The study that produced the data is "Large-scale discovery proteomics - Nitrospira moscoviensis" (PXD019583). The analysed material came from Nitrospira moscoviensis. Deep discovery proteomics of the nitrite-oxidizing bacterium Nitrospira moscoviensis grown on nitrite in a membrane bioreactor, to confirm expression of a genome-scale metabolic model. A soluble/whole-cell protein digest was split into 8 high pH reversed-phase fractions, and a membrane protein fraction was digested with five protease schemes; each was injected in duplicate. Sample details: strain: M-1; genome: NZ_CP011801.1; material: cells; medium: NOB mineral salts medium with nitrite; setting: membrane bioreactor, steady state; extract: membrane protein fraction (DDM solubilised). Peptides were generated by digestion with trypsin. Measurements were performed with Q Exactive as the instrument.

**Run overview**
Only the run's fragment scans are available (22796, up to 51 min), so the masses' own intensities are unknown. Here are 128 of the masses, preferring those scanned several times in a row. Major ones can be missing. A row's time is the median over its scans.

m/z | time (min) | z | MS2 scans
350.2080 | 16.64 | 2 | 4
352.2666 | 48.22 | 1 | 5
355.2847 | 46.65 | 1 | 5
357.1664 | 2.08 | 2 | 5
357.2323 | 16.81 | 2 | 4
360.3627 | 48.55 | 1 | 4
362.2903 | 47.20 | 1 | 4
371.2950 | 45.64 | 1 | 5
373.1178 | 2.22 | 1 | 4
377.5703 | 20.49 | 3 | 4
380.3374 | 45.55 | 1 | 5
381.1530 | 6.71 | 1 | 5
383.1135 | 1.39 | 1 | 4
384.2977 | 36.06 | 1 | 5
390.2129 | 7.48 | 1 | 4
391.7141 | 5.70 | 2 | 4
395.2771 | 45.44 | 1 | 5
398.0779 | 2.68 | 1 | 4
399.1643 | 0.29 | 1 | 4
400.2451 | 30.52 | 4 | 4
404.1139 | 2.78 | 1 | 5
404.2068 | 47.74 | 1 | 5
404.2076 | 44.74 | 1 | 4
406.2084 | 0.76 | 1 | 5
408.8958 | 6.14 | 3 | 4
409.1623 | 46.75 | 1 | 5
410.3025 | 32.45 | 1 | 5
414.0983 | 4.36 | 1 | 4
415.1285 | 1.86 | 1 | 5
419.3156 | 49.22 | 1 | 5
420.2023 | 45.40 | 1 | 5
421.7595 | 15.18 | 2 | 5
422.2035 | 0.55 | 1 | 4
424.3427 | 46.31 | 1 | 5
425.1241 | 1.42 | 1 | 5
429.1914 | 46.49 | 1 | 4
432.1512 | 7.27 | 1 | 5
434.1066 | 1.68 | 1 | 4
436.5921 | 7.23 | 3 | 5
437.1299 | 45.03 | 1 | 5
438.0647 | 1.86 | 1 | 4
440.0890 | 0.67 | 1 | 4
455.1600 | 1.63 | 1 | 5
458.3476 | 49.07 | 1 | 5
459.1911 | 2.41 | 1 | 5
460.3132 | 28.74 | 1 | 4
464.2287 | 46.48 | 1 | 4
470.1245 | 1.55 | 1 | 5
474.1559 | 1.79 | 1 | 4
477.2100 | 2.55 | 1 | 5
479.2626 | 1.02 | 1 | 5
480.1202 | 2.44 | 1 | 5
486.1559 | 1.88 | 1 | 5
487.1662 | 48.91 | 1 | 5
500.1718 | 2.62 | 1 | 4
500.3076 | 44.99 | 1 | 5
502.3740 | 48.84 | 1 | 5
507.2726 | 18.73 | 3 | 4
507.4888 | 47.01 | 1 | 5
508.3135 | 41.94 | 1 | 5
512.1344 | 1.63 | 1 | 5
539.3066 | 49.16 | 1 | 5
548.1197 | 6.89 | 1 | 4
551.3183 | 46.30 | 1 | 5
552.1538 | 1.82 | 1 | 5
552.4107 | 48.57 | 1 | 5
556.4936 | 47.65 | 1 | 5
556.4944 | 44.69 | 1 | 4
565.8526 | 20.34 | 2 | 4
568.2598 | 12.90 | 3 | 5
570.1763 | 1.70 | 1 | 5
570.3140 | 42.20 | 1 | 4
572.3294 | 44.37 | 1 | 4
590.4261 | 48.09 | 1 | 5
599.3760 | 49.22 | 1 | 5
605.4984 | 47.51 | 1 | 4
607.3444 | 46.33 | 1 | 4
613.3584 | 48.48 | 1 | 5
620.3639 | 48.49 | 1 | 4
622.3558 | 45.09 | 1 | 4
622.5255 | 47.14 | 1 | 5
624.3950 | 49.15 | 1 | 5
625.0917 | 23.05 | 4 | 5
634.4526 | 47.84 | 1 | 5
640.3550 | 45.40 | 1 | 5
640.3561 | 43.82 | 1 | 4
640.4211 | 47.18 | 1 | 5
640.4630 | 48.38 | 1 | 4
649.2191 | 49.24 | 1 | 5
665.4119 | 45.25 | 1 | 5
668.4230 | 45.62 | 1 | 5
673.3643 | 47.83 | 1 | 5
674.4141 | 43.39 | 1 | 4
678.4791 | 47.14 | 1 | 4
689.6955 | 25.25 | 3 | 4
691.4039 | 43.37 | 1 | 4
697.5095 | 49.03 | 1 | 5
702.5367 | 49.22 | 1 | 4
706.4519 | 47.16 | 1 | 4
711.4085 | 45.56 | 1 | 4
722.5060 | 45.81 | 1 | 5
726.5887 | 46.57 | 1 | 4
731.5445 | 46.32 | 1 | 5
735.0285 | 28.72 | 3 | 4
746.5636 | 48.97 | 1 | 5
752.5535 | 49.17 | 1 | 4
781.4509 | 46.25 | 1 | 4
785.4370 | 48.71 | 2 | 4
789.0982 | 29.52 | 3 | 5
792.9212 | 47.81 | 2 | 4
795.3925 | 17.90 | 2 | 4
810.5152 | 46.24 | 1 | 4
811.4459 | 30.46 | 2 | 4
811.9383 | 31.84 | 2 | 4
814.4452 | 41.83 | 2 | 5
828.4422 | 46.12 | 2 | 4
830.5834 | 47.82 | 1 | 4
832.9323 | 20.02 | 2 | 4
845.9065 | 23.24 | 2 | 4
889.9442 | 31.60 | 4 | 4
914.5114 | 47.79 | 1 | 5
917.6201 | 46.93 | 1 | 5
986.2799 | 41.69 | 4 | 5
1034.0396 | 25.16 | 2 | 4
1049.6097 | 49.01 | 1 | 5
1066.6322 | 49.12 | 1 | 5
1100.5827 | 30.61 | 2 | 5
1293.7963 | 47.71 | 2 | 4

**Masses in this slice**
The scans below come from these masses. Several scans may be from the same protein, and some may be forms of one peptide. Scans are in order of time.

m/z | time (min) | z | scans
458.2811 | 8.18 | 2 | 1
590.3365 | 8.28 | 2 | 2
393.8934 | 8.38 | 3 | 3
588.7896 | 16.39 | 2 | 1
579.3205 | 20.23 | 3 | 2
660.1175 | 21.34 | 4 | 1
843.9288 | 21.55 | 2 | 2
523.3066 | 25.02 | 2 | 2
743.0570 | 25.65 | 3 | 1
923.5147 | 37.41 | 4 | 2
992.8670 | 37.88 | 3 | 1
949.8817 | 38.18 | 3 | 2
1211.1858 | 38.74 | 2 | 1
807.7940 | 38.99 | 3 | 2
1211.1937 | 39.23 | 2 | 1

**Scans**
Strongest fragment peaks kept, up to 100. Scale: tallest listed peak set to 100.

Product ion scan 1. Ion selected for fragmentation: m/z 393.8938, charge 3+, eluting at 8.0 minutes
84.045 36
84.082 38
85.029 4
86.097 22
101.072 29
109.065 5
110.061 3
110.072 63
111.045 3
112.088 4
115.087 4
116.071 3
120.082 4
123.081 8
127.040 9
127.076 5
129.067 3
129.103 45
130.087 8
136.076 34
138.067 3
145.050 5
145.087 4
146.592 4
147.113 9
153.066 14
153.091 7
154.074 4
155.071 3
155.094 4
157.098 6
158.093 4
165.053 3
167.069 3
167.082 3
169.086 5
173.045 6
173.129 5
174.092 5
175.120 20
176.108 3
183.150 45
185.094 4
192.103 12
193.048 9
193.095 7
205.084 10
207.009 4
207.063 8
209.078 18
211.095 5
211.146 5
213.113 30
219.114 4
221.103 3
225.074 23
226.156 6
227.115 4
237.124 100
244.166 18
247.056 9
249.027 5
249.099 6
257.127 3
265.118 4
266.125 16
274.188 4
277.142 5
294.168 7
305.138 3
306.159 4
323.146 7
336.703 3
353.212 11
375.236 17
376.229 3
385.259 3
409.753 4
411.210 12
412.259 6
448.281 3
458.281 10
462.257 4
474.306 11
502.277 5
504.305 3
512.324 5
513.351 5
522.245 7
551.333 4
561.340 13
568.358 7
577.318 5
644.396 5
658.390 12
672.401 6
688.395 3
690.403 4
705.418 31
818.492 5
Candidates, best first:
#1 TYPIHRPAPK: very high, 99%
Ion assignments: 84.082 is Imm-K-NH3, 86.097 is Imm-L/I, 110.072 is Imm-H, 112.088 is Imm-R-NH3, 129.103 is y1-H2O+, 130.087 is y1-NH3+, 136.076 is Imm-Y, 147.113 is y1+, 226.156 is y2-H2O+, 237.124 is a2+, 244.166 is y2+, 265.118 is b2+, 353.212 is y6++, 409.753 is y7++, 412.259 is y4+, 458.281 is y8++, 462.257 is HRPA internal, 504.305 is PIHR internal, 551.333 is y5-NH3+, 568.358 is y5+, 688.395 is y6-NH3+, 705.418 is y6+

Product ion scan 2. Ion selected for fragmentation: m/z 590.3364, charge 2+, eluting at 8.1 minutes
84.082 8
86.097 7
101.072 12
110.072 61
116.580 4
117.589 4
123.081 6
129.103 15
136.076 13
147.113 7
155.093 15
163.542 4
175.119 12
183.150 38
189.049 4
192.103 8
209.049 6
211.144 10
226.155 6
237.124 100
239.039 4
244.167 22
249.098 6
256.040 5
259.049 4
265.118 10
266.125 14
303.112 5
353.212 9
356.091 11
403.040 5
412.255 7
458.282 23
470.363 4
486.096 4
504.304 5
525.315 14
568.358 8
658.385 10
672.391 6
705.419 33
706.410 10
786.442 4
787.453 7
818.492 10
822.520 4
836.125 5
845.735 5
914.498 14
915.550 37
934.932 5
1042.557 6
Same neutral mass as scan 1, in a different charge state and at about the same time. The peaks in common include that scan's b2+, y1+, y2+, y4+, y5+, y6+, y6++ and y8++.
Candidates, best first:
#1 TYPIHRPAPK: very high, 99%
Ion assignments: 84.082 is Imm-K-NH3, 86.097 is Imm-L/I, 110.072 is Imm-H, 129.103 is y1-H2O+, 136.076 is Imm-Y, 147.113 is y1+, 183.150 is PI-CO internal, 211.144 is PI internal, 226.155 is y2-H2O+, 237.124 is a2+, 244.167 is y2+, 265.118 is b2+, 353.212 is y6++, 412.255 is y4+, 458.282 is y8++, 504.304 is PIHR internal, 568.358 is y5+, 672.391 is PIHRPA internal, 705.419 is y6+, 818.492 is y7+, 915.550 is y8+

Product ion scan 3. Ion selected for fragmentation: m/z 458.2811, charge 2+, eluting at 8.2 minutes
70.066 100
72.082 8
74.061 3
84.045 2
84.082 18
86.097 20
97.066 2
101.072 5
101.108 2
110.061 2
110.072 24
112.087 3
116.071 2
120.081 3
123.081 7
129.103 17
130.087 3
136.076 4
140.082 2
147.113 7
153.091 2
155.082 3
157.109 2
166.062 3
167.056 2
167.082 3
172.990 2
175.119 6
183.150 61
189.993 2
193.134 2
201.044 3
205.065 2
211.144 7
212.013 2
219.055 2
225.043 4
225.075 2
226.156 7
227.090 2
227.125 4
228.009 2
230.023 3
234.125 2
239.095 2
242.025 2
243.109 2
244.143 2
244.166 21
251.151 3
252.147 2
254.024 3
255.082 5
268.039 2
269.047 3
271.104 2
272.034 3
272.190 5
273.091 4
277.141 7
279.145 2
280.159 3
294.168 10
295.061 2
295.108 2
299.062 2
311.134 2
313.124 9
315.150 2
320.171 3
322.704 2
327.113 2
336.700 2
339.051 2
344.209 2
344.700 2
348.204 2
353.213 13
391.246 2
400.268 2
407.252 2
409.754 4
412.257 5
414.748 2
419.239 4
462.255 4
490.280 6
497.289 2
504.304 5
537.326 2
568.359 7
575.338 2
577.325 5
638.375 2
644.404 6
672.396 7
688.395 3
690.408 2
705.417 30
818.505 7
Compared with scan 2, the neutral mass is about 264.11 Da lighter. The peaks in common include that scan's y1+, y2+, y4+, y5+, y6+, y6++ and y7+.
Candidates, best first:
#1 PIHRPAPK: very high, 98%
Ion assignments: 70.066 is Imm-P, 84.082 is Imm-K-NH3, 86.097 is Imm-L/I, 101.108 is Imm-K, 110.072 is Imm-H, 112.087 is Imm-R-NH3, 129.103 is y1-H2O+, 130.087 is y1-NH3+, 147.113 is y1+, 183.150 is a2+, 193.134 is b2-H2O+, 211.144 is b2+, 226.156 is y2-H2O+, 244.143 is b4-NH3++, 244.166 is y2+, 251.151 is IH internal, 294.168 is HR internal, 336.700 is b6++, 344.700 is y6-NH3++, 348.204 is b3+, 353.213 is y6++, 407.252 is IHR internal, 409.754 is y7++, 412.257 is y4+, 462.255 is HRPA internal, 504.304 is b4+, 568.359 is y5+, 644.404 is a6+, 672.396 is b6+, 688.395 is y6-NH3+, 705.417 is y6+, 818.505 is y7+

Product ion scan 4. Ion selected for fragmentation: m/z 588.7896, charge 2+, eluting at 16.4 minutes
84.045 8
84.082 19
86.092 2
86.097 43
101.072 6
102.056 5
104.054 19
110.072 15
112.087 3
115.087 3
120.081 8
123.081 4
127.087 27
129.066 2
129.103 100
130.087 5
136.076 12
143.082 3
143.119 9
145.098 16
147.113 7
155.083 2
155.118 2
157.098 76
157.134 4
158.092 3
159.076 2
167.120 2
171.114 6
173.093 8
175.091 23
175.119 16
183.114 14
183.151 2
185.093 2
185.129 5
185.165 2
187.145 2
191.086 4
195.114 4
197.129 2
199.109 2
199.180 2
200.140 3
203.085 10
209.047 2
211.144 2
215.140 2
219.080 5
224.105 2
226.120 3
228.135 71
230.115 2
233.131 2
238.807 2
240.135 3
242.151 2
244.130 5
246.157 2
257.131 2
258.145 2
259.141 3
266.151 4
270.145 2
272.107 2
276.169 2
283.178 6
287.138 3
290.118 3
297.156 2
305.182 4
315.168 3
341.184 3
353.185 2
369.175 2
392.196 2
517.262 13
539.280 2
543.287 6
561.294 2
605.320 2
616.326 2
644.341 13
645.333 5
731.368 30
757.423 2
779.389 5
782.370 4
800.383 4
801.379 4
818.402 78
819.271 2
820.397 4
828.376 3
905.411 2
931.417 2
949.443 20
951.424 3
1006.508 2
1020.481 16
Candidates, best first:
#1 GVAMSSTD(-h2o)GLTR: moderate, 75%
#2 GVAMSST(-h2o)DGLTR: very low, 10%
The doubt is over which residue is modified.
Ion assignments for the first candidate: 86.097 is Imm-L/I, 104.054 is Imm-M, 112.087 is Imm-R-NH3, 129.103 is a2+, 143.119 is VA-CO internal, 157.098 is b2+, 158.092 is y1-NH3+, 171.114 is VA internal, 175.091 is AM-CO internal, 175.119 is y1+, 187.145 is LT-CO internal, 191.086 is MS-CO internal, 197.129 is LT-H2O internal, 200.140 is a3+, 203.085 is AM internal, 215.140 is LT internal, 219.080 is MS internal, 228.135 is b3+, 259.141 is y2-NH3+, 272.107 is AMS-H2O internal, 276.169 is y2+, 290.118 is AMS internal, 369.175 is TD(-h2o)GL internal, 543.287 is y5+, 644.341 is y6+, 731.368 is y7+, 801.379 is y8-NH3+, 818.402 is y8+, 949.443 is y9+, 1020.481 is y10+

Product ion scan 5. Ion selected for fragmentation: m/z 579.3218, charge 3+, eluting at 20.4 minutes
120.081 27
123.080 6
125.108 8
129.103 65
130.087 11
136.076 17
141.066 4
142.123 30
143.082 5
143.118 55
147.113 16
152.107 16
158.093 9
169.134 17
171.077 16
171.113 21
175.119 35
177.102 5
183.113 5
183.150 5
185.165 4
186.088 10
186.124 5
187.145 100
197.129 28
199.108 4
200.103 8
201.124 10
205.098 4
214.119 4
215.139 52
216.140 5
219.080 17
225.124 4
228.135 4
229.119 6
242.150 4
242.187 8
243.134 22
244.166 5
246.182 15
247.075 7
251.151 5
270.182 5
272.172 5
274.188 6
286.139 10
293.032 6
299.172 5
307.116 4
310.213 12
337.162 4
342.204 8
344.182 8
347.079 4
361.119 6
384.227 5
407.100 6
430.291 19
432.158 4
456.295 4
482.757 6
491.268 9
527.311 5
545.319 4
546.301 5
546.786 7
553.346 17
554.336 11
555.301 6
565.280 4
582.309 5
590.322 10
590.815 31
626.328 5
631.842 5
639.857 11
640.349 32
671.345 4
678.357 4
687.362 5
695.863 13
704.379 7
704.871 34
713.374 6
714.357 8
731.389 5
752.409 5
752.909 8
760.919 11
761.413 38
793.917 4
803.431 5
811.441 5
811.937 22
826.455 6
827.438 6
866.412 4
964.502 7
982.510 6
Candidates, best first:
#1 LTLEVAQHLGEN(deam)RVR: very high, 98%
Ion assignments: 143.118 is VA-CO internal, 158.093 is y1-NH3+, 171.113 is VA internal, 175.119 is y1+, 187.145 is a2+, 197.129 is b2-H2O+, 200.103 is AQ internal, 201.124 is EV-CO internal, 215.139 is b2+, 225.124 is LE-H2O internal, 229.119 is EV internal, 243.134 is LE internal, 251.151 is HL internal, 274.188 is y2+, 299.172 is VAQ internal, 310.213 is b3-H2O+, 337.162 is AQH internal, 342.204 is LEV internal, 344.182 is TLE internal, 430.291 is y3+, 482.757 is y8-NH3++, 491.268 is y8++, 527.311 is y4-H2O+, 545.319 is y4+, 546.786 is y9-NH3++, 555.301 is y9++, 590.815 is y10++, 631.842 is y11-NH3++, 640.349 is y11++, 695.863 is y12-H2O++, 704.871 is y12++, 713.374 is y6-H2O+, 714.357 is y6-NH3+, 731.389 is y6+, 752.409 is y13-H2O++, 752.909 is y13-H2O++ iso1, 761.413 is y13++, 803.431 is y14-NH3++, 811.937 is y14++, 826.455 is y7-H2O+, 827.438 is y7-NH3+, 964.502 is y8-NH3+

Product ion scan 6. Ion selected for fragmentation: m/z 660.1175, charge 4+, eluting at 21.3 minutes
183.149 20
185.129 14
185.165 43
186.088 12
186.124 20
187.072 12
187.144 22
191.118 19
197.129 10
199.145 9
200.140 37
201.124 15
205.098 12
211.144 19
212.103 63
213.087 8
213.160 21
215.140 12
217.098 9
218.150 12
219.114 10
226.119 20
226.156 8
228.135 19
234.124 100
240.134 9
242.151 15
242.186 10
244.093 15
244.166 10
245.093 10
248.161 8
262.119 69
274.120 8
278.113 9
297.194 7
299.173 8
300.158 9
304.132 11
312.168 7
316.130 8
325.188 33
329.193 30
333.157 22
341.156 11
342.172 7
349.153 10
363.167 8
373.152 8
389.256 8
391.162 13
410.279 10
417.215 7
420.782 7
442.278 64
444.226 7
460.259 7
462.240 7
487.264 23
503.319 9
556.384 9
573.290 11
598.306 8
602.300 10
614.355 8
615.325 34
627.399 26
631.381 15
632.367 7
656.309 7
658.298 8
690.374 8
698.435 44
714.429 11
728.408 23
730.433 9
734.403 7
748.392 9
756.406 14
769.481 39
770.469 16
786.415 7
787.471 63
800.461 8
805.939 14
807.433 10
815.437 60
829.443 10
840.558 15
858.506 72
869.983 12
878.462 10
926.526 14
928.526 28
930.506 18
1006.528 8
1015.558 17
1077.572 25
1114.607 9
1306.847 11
Candidates, best first:
#1 LPNIYNALKVNQEENKAAGKPAVR: high, 90%
Ion assignments: 183.149 is a2+, 211.144 is b2+, 297.194 is a3+, 325.188 is b3+, 442.278 is y4+, 627.399 is y6+, 690.374 is y13-H2O++, 698.435 is y7+, 756.406 is y14++, 769.481 is y8+, 786.415 is b7+, 805.939 is y15++, 869.983 is y16++, 926.526 is y17++

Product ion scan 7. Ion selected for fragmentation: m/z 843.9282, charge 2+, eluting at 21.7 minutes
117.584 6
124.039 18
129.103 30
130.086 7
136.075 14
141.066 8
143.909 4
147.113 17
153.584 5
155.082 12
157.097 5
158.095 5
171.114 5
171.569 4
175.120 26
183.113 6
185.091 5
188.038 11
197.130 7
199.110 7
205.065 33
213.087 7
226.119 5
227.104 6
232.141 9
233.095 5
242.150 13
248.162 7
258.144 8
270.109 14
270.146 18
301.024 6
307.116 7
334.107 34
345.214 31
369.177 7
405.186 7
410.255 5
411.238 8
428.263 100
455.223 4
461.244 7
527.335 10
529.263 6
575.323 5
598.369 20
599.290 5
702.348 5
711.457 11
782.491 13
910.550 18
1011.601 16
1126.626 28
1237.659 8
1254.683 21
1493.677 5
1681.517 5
Candidates, best first:
#1 GM(ox)EVQDTGAAIAVPVGR: very high, 99%
Ion assignments: 129.103 is VG-CO internal, 141.066 is b2-CH4SO+, 157.097 is VG internal, 158.095 is y1-NH3+, 171.114 is AV internal, 175.120 is y1+, 197.130 is VP internal, 205.065 is b2+, 232.141 is y2+, 270.109 is b3-CH4SO+, 334.107 is b3+, 369.177 is b4-CH4SO+, 410.255 is y4-H2O+, 411.238 is y4-NH3+, 428.263 is y4+, 527.335 is y5+, 598.369 is y6+, 711.457 is y7+, 782.491 is y8+, 910.550 is y10+, 1011.601 is y11+, 1126.626 is y12+, 1237.659 is y13-NH3+, 1254.683 is y13+

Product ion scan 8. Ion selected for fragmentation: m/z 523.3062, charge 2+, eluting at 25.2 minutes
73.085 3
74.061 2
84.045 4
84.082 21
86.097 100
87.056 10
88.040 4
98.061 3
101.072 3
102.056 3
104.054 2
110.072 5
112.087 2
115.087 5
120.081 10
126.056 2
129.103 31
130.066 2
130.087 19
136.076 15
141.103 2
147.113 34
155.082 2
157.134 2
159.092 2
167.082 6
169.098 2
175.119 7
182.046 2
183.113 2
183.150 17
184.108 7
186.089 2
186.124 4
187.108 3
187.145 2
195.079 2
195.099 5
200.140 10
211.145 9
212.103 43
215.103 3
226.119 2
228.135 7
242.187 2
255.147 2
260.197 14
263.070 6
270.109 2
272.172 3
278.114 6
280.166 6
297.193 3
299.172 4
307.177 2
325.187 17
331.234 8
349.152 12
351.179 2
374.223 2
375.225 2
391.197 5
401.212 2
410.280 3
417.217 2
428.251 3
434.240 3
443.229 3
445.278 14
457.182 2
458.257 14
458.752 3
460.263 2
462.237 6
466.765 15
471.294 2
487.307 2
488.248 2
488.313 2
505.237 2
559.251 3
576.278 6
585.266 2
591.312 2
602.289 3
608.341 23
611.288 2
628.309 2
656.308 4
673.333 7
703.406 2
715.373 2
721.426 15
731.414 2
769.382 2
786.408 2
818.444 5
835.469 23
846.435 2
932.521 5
Candidates, best first:
#1 LPNIYNALK: very high, 99%
Ion assignments: 84.082 is Imm-K-NH3, 86.097 is Imm-L/I, 87.056 is Imm-N, 129.103 is y1-H2O+, 130.087 is y1-NH3+, 136.076 is Imm-Y, 147.113 is y1+, 183.150 is a2+, 184.108 is PN-CO internal, 186.089 is NA internal, 200.140 is NI-CO internal, 211.145 is b2+, 212.103 is PN internal, 228.135 is NI internal, 242.187 is y2-H2O+, 260.197 is y2+, 278.114 is YN internal, 297.193 is a3+, 299.172 is NAL internal, 307.177 is b3-H2O+, 325.187 is b3+, 331.234 is y3+, 349.152 is YNA internal, 391.197 is NIY internal, 428.251 is y4-NH3+, 445.278 is y4+, 462.237 is IYNA internal, 466.765 is y8++, 488.248 is PNIY internal, 591.312 is y5-NH3+, 608.341 is y5+, 673.333 is PNIYNA internal, 715.373 is b6+, 721.426 is y6+, 769.382 is b7-NH3+, 818.444 is y7-NH3+, 835.469 is y7+, 932.521 is y8+

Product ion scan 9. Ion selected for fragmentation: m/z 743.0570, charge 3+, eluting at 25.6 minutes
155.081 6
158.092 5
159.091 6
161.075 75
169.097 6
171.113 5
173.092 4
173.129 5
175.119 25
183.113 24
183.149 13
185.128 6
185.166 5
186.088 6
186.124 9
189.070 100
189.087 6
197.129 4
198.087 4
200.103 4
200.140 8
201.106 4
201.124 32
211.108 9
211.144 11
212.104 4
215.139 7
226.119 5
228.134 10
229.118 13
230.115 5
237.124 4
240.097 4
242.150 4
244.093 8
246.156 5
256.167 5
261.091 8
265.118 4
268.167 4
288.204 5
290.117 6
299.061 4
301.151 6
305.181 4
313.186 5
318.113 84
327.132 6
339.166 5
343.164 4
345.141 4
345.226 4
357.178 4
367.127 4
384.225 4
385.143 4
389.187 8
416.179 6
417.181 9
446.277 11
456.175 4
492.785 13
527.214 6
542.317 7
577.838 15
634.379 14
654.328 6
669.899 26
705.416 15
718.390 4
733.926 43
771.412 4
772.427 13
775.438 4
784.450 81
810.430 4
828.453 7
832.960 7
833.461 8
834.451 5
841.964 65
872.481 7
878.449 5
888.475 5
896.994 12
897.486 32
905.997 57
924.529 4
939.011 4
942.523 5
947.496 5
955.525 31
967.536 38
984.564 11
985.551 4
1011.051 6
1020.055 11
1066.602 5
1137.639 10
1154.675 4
Candidates, best first:
#1 GMEVQDTGAAIAVPVGRETLGR: very high, 99%
Ion assignments: 158.092 is y1-NH3+, 161.075 is a2+, 171.113 is AV internal, 175.119 is y1+, 185.128 is AI internal, 189.070 is b2+, 197.129 is VP internal, 200.103 is GAA internal, 200.140 is VQ-CO internal, 201.124 is EV-CO internal, 211.108 is EV-H2O internal, 212.104 is TGA-H2O internal, 215.139 is TL internal, 228.134 is VQ internal, 229.118 is EV internal, 230.115 is TGA internal, 244.093 is QD internal, 256.167 is AAI internal, 261.091 is ME internal, 268.167 is AVP internal, 290.117 is a3+, 301.151 is TGAA internal, 313.186 is GAAI internal, 318.113 is b3+, 327.132 is QDT-H2O internal, 339.166 is EVQ-H2O internal, 343.164 is VQD internal, 345.141 is QDT internal, 345.226 is y3+, 357.178 is EVQ internal, 389.187 is a4+, 417.181 is b4+, 446.277 is y4+, 492.785 is y9++, 542.317 is y10++, 577.838 is y11++, 634.379 is y12++, 669.899 is y13++, 705.416 is y14++, 733.926 is y15++, 771.412 is y7-NH3+, 775.438 is y16-H2O++, 784.450 is y16++, 832.960 is y17-H2O++, 833.461 is y17-NH3++, 841.964 is y17++, 896.994 is y18-H2O++, 897.486 is y18-NH3++, 905.997 is y18++, 955.525 is y19++, 967.536 is y9-NH3+, 984.564 is y9+, 1011.051 is y20-H2O++, 1020.055 is y20++, 1066.602 is y10-NH3+, 1137.639 is y11-NH3+, 1154.675 is y11+

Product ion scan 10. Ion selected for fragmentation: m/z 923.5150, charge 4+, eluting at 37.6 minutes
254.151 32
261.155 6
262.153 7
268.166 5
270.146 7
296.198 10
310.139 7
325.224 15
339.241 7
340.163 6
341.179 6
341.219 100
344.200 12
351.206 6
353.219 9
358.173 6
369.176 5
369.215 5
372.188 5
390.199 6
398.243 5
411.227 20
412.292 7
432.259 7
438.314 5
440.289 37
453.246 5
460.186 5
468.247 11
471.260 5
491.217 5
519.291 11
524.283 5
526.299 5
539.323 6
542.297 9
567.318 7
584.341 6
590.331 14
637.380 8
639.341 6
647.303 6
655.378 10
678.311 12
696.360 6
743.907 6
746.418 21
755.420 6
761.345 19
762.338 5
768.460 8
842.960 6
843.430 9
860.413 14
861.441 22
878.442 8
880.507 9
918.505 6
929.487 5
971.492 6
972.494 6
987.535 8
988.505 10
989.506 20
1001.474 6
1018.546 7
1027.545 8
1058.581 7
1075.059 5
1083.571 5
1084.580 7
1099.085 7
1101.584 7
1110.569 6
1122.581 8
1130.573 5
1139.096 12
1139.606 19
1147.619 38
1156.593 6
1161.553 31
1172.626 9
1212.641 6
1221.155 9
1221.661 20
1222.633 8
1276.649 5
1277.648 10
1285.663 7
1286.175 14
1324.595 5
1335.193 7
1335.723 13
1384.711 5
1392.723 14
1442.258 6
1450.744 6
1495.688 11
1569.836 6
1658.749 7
Candidates, best first:
#1 VIQVIGPVVDVEFPPGRLPNIYNALKVNQEENK picked at isotope +2: very high, 99%
Ion assignments: 254.151 is GPV internal, 261.155 is y2+, 268.166 is IGP internal, 296.198 is PVV internal, 341.219 is b3+, 353.219 is GPVV internal, 372.188 is y3-H2O+, 390.199 is y3+, 398.243 is QVIG internal, 411.227 is PVVD internal, 412.292 is a4+, 440.289 is b4+, 491.217 is DVEF internal, 542.297 is y9-H2O++, 647.303 is y5+, 761.345 is y6+, 860.413 is y7+, 878.442 is y15-H2O++, 918.505 is parent-H2O++++, 971.492 is y8-NH3+, 972.494 is y8-NH3+ iso1, 988.505 is y8+, 989.506 is y8+ iso1, 1083.571 is y9-H2O+, 1084.580 is y9-NH3+, 1099.085 is y19++, 1101.584 is y9+, 1139.096 is y20-NH3++, 1139.606 is y20-NH3++ iso1, 1147.619 is y20++, 1172.626 is y10+, 1212.641 is y21-NH3++, 1221.155 is y21++, 1221.661 is y21++ iso1, 1276.649 is y22-H2O++, 1285.663 is y22++, 1286.175 is y22++ iso1, 1335.193 is y23++, 1392.723 is y24++, 1442.258 is y25++

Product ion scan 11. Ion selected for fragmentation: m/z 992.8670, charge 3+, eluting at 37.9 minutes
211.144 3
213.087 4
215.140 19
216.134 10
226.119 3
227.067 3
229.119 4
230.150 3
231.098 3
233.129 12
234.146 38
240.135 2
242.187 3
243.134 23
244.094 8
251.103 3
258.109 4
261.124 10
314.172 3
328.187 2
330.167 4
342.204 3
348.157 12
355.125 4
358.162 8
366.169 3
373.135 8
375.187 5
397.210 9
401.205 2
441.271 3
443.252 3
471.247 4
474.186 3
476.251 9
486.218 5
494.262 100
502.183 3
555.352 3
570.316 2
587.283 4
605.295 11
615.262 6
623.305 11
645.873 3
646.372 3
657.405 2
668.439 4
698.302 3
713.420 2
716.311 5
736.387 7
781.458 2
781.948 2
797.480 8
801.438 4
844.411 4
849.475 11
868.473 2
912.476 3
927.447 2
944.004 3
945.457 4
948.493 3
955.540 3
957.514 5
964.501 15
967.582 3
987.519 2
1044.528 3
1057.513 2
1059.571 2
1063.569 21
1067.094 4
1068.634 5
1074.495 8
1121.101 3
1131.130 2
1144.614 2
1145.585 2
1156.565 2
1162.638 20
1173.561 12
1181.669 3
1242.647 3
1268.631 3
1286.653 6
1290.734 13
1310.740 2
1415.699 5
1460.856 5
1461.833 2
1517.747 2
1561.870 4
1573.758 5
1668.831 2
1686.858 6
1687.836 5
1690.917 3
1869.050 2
Candidates, best first:
#1 LEDQETKTEVLETGIKVVDLLEPYSK: very high, 99%
Ion assignments: 213.087 is ET-H2O internal, 215.140 is a2+, 216.134 is y2-H2O+, 229.119 is EV internal, 230.150 is TK internal, 231.098 is ET internal, 233.129 is PY-CO internal, 234.146 is y2+, 242.187 is IK internal, 243.134 is b2+, 244.094 is DQ internal, 251.103 is YS internal, 258.109 is QE internal, 261.124 is PY internal, 314.172 is VVD internal, 328.187 is VDL internal, 330.167 is a3+, 342.204 is EVL internal, 348.157 is PYS internal, 355.125 is EDQ-H2O internal, 358.162 is b3+, 373.135 is EDQ internal, 397.210 is y3+, 401.205 is LETG internal, 441.271 is VDLL internal, 443.252 is TEVL internal, 471.247 is EVLE internal, 474.186 is DQET internal, 476.251 is y4-H2O+, 486.218 is b4+, 494.262 is y4+, 502.183 is EDQE internal, 587.283 is b10++, 605.295 is y5-H2O+, 615.262 is b5+, 623.305 is y5+, 645.873 is y11++, 646.372 is y11++ iso1, 698.302 is b6-H2O+, 716.311 is b6+, 736.387 is y6+, 781.458 is y14++, 844.411 is b7+, 849.475 is y7+, 927.447 is b8-H2O+, 945.457 is b8+, 948.493 is b17-H2O++, 957.514 is b17++, 964.501 is y8+, 1063.569 is y9+, 1067.094 is y19++, 1074.495 is b9+, 1121.101 is b20++, 1131.130 is y20++, 1144.614 is y10-H2O+, 1162.638 is y10+, 1173.561 is b10+, 1181.669 is y21++, 1268.631 is b11-H2O+, 1286.653 is b11+, 1290.734 is y11+, 1415.699 is b12+, 1460.856 is y13+, 1561.870 is y14+, 1573.758 is b14+, 1668.831 is b15-H2O+, 1686.858 is b15+, 1690.917 is y15+

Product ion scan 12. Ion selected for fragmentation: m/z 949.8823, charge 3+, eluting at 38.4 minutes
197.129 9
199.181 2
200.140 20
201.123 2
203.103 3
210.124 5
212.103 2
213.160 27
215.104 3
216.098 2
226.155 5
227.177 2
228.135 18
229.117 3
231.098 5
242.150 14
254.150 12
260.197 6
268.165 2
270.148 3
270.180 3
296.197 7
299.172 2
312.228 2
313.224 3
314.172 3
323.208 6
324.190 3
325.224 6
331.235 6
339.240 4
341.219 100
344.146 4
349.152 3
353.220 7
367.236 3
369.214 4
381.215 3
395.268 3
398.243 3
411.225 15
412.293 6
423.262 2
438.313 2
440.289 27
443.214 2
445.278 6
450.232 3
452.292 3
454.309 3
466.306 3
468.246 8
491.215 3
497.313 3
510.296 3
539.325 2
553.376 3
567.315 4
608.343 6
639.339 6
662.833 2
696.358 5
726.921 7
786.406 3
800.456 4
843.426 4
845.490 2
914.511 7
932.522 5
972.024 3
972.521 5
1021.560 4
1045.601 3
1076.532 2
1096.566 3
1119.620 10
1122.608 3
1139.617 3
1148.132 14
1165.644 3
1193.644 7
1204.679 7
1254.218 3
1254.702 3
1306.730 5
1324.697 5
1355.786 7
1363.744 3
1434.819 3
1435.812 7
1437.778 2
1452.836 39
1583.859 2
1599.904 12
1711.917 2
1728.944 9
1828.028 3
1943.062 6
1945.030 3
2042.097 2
Compared with scan 8, the neutral mass is about 1802.03 Da heavier. The peaks in common include that scan's y2+, y3+, y4+, y5+ and y8+.
Candidates, best first:
#1 VIQVIGPVVDVEFPPGRLPNIYNALK: very high, 99%
Ion assignments: 197.129 is PV internal, 200.140 is QV-CO internal, 201.123 is VE-CO internal, 212.103 is PN internal, 213.160 is b2+, 215.104 is VD internal, 228.135 is QV internal, 229.117 is VE internal, 242.150 is IQ internal, 254.150 is GPV internal, 260.197 is y2+, 268.165 is IGP internal, 270.180 is VIG internal, 296.197 is PVV internal, 299.172 is NAL internal, 313.224 is a3+, 314.172 is VVD internal, 323.208 is b3-H2O+, 324.190 is b3-NH3+, 331.235 is y3+, 341.219 is b3+, 344.146 is DVE internal, 349.152 is YNA internal, 353.220 is GPVV internal, 367.236 is VIGP internal, 398.243 is QVIG internal, 411.225 is PVVD internal, 412.293 is a4+, 423.262 is b4-NH3+, 440.289 is b4+, 443.214 is VDVE internal, 445.278 is y4+, 491.215 is DVEF internal, 510.296 is PVVDV internal, 553.376 is b5+, 608.343 is y5+, 639.339 is PVVDVE internal, 726.921 is y13++, 800.456 is y14++, 914.511 is y16++, 932.522 is y8+, 972.024 is y17++, 972.521 is y17++ iso1, 1021.560 is y18++, 1045.601 is y9+, 1119.620 is y20++, 1139.617 is y21-NH3++, 1148.132 is y21++, 1204.679 is y22++, 1254.218 is y23++, 1355.786 is y12+, 1435.812 is y13-NH3+, 1452.836 is y13+, 1599.904 is y14+, 1711.917 is y15-NH3+, 1728.944 is y15+, 1828.028 is y16+, 2042.097 is y18+

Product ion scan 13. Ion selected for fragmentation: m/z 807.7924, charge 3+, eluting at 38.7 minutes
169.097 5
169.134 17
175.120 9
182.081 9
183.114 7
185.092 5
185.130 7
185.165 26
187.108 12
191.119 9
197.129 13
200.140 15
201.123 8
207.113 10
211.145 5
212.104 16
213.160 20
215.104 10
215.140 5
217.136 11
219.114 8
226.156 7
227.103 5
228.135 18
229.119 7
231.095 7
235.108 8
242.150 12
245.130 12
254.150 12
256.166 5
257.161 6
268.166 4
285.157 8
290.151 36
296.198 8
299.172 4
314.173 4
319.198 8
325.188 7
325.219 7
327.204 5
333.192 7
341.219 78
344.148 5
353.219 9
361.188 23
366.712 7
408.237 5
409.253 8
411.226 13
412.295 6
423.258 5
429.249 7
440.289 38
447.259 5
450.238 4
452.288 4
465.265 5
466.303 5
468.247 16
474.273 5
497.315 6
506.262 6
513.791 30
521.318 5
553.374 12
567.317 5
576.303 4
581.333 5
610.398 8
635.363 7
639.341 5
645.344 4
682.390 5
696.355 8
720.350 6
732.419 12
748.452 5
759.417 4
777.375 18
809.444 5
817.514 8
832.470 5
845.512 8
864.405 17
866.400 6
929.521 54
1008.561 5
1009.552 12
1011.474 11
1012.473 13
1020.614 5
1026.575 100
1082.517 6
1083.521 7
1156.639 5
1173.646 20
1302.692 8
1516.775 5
Compared with scan 12, the neutral mass is about 426.27 Da lighter. Shared peaks include that scan's b2+, b3+, b4+ and b5+. Moved by the same mass, divided by the ion's charge: that scan's y8+ to 506.262 (y4+ here), y12+ to 929.521 (y8+ here), y13+ to 1026.575 (y9+ here), y13++ to 513.791 (y9++ here), y14+ to 1173.646 (y10+ here).
Candidates, best first:
#1 VIQVIGPVVDVEFPPGRLPNIY: very high, 99%
Ion assignments: 182.081 is y1+, 185.165 is a2+, 213.160 is b2+, 254.150 is GPV internal, 268.166 is IGP internal, 296.198 is PVV internal, 314.173 is VVD internal, 325.188 is LPN internal, 341.219 is b3+, 344.148 is DVE internal, 353.219 is GPVV internal, 408.237 is PPGR internal, 411.226 is PVVD internal, 412.295 is a4+, 423.258 is b4-NH3+, 440.289 is b4+, 465.265 is y8++, 506.262 is y4+, 513.791 is y9++, 521.318 is PPGRL internal, 553.374 is b5+, 610.398 is b6+, 635.363 is PGRLPN internal, 639.341 is PVVDVE internal, 832.470 is y7+, 929.521 is y8+, 1009.552 is y9-NH3+, 1020.614 is b10+, 1026.575 is y9+, 1173.646 is y10+, 1302.692 is y11+, 1516.775 is y13+

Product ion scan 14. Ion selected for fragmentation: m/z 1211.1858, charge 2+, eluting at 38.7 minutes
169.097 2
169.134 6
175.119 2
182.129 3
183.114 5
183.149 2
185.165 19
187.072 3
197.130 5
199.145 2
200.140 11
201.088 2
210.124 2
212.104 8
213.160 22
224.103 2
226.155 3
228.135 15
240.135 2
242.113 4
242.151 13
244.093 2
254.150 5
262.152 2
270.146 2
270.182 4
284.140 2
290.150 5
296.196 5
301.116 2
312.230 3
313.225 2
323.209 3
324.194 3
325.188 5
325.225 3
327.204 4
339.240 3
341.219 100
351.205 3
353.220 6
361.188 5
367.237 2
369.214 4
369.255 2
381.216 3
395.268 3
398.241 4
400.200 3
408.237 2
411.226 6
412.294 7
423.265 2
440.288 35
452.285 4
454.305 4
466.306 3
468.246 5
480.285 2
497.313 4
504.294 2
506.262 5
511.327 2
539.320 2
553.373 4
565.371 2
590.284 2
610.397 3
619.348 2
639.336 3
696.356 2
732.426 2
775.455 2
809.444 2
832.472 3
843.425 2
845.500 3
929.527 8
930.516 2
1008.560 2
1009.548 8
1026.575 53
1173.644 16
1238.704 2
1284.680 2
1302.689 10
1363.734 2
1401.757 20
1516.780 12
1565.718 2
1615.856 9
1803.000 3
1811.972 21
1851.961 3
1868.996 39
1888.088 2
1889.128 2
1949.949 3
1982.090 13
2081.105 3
The same neutral mass as scan 13, in a different charge state and at about the same time. The peaks in common include that scan's b6+, y4+, y7+, y8+, y9+, y10+, y11+ and y13+.
Candidates, best first:
#1 VIQVIGPVVDVEFPPGRLPNIY: very high, 99%
Ion assignments: 169.134 is PV-CO internal, 185.165 is a2+, 197.130 is PV internal, 199.145 is VV internal, 200.140 is QV-CO internal, 212.104 is PN internal, 213.160 is b2+, 228.135 is QV internal, 242.151 is IQ internal, 254.150 is GPV internal, 270.182 is VIG internal, 296.196 is PVV internal, 313.225 is a3+, 323.209 is b3-H2O+, 324.194 is b3-NH3+, 325.188 is LPN internal, 341.219 is b3+, 353.220 is GPVV internal, 367.237 is VIGP internal, 398.241 is QVIG internal, 408.237 is PPGR internal, 411.226 is PVVD internal, 412.294 is a4+, 423.265 is b4-NH3+, 440.288 is b4+, 454.305 is IQVI internal, 506.262 is y4+, 553.373 is b5+, 610.397 is b6+, 619.348 is y5+, 639.336 is PVVDVE internal, 775.455 is y6+, 832.472 is y7+, 929.527 is y8+, 1009.548 is y9-NH3+, 1026.575 is y9+, 1173.644 is y10+, 1284.680 is y11-H2O+, 1302.689 is y11+, 1401.757 is y12+, 1516.780 is y13+, 1615.856 is y14+, 1811.972 is y16+, 1851.961 is y17-NH3+, 1868.996 is y17+, 1982.090 is y18+

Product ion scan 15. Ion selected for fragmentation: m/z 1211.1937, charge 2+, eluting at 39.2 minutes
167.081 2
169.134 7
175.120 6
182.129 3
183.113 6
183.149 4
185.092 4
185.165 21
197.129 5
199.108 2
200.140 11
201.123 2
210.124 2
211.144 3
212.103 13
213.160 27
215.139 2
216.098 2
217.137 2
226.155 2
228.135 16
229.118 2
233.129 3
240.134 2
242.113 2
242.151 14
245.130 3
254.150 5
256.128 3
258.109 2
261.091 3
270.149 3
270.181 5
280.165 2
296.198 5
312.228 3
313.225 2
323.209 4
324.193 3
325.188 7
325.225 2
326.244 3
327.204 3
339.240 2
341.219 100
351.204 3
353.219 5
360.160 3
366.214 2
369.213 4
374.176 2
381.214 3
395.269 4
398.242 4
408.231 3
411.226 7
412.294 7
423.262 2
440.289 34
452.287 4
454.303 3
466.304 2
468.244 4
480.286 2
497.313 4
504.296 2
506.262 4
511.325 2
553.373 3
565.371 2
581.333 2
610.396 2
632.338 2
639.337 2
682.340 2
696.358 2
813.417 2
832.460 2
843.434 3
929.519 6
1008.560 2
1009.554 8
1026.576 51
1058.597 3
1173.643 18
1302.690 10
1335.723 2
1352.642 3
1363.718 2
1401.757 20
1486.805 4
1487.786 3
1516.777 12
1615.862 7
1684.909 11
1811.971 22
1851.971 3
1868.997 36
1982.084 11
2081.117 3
Same precursor as scan 14 and at about the same time. Shared peaks include that scan's y10+, y11+, y12+, y13+, y14+, y16+, y17+ and y18+.
Candidates, best first:
#1 VIQVIGPVVDVEFPPGRLPNIY: high, 90%
Ion assignments: 169.134 is PV-CO internal, 183.149 is LP-CO internal, 185.165 is a2+, 197.129 is PV internal, 200.140 is QV-CO internal, 201.123 is VE-CO internal, 211.144 is LP internal, 212.103 is PN internal, 213.160 is b2+, 228.135 is QV internal, 229.118 is VE internal, 242.151 is IQ internal, 245.130 is FP internal, 254.150 is GPV internal, 270.181 is VIG internal, 296.198 is PVV internal, 313.225 is a3+, 323.209 is b3-H2O+, 324.193 is b3-NH3+, 325.188 is LPN internal, 341.219 is b3+, 353.219 is GPVV internal, 398.242 is QVIG internal, 411.226 is PVVD internal, 412.294 is a4+, 423.262 is b4-NH3+, 440.289 is b4+, 454.303 is IQVI internal, 506.262 is y4+, 553.373 is b5+, 610.396 is b6+, 639.337 is PVVDVE internal, 929.519 is y8+, 1009.554 is y9-NH3+, 1026.576 is y9+, 1173.643 is y10+, 1302.690 is y11+, 1401.757 is y12+, 1516.777 is y13+, 1615.862 is y14+, 1811.971 is y16+, 1851.971 is y17-NH3+, 1868.997 is y17+, 1982.084 is y18+

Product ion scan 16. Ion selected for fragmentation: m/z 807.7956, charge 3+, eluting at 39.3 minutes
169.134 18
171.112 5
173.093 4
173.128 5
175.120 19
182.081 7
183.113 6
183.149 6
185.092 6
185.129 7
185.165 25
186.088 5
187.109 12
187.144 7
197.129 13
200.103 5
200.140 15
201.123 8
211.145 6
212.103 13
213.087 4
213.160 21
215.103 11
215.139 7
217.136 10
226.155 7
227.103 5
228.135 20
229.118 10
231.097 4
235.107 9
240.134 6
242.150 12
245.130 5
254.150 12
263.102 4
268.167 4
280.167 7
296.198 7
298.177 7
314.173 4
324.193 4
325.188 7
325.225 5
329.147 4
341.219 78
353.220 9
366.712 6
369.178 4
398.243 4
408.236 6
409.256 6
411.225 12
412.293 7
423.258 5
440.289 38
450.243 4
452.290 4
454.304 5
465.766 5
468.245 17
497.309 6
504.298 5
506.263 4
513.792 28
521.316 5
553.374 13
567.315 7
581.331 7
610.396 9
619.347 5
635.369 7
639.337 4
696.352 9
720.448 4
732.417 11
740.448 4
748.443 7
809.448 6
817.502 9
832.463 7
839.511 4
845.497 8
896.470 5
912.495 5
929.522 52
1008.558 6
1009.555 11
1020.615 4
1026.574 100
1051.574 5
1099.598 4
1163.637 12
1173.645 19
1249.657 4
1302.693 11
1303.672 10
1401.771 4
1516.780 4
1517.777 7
The same neutral mass as scan 15, at another charge and at about the same time. Recurring here: that scan's b6+, y4+, y8+, y9+, y10+, y11+, y12+ and y13+.
Candidates, best first:
#1 VIQVIGPVVDVEFPPGRLPNIY: very high, 99%
Ion assignments: 169.134 is PV-CO internal, 171.112 is IG internal, 182.081 is y1+, 183.149 is LP-CO internal, 185.165 is a2+, 187.109 is VD-CO internal, 197.129 is PV internal, 200.140 is QV-CO internal, 201.123 is VE-CO internal, 211.145 is LP internal, 212.103 is PN internal, 213.160 is b2+, 215.103 is VD internal, 217.136 is FP-CO internal, 228.135 is QV internal, 229.118 is VE internal, 242.150 is IQ internal, 245.130 is FP internal, 254.150 is GPV internal, 268.167 is IGP internal, 296.198 is PVV internal, 314.173 is VVD internal, 324.193 is b3-NH3+, 325.188 is LPN internal, 341.219 is b3+, 353.220 is GPVV internal, 398.243 is QVIG internal, 408.236 is PPGR internal, 411.225 is PVVD internal, 412.293 is a4+, 423.258 is b4-NH3+, 440.289 is b4+, 454.304 is IQVI internal, 506.263 is y4+, 513.792 is y9++, 553.374 is b5+, 610.396 is b6+, 619.347 is y5+, 635.369 is PGRLPN internal, 639.337 is PVVDVE internal, 832.463 is y7+, 912.495 is y8-NH3+, 929.522 is y8+, 1009.555 is y9-NH3+, 1020.615 is b10+, 1026.574 is y9+, 1173.645 is y10+, 1302.693 is y11+, 1401.771 is y12+, 1516.780 is y13+, 1517.777 is y13+ iso1

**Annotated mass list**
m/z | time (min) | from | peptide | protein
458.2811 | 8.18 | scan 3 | PIHRPAPK | atpD
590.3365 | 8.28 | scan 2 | TYPIHRPAPK | atpD
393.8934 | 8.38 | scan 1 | TYPIHRPAPK | atpD
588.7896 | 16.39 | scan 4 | GVAMSSTD(-h2o)GLTR (site uncertain) | atpD
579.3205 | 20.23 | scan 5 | LTLEVAQHLGEN(deam)RVR | atpD
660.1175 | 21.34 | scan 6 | LPNIYNALKVNQEENKAAGKPAVR | atpD
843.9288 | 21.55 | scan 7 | GM(ox)EVQDTGAAIAVPVGR | atpD
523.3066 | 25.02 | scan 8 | LPNIYNALK | atpD
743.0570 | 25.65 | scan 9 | GMEVQDTGAAIAVPVGRETLGR | atpD
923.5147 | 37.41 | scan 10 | VIQVIGPVVDVEFPPGRLPNIYNALKVNQEENK picked at isotope +2 | atpD
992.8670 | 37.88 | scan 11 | LEDQETKTEVLETGIKVVDLLEPYSK | atpD
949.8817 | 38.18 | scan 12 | VIQVIGPVVDVEFPPGRLPNIYNALK | atpD
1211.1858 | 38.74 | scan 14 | VIQVIGPVVDVEFPPGRLPNIY | atpD
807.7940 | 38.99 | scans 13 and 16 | VIQVIGPVVDVEFPPGRLPNIY | atpD
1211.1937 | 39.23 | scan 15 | VIQVIGPVVDVEFPPGRLPNIY | atpD

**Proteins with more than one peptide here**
- Scans 1, 2, 3, 4, 5, 6, 7, 8, 9, 10, 11, 12, 13, 14, 15 and 16: 12 peptides of ATP synthase subunit beta (atpD, A0A0K2G7Z8). These scans cover residues 6-95 and 115-150 of its 480 residues.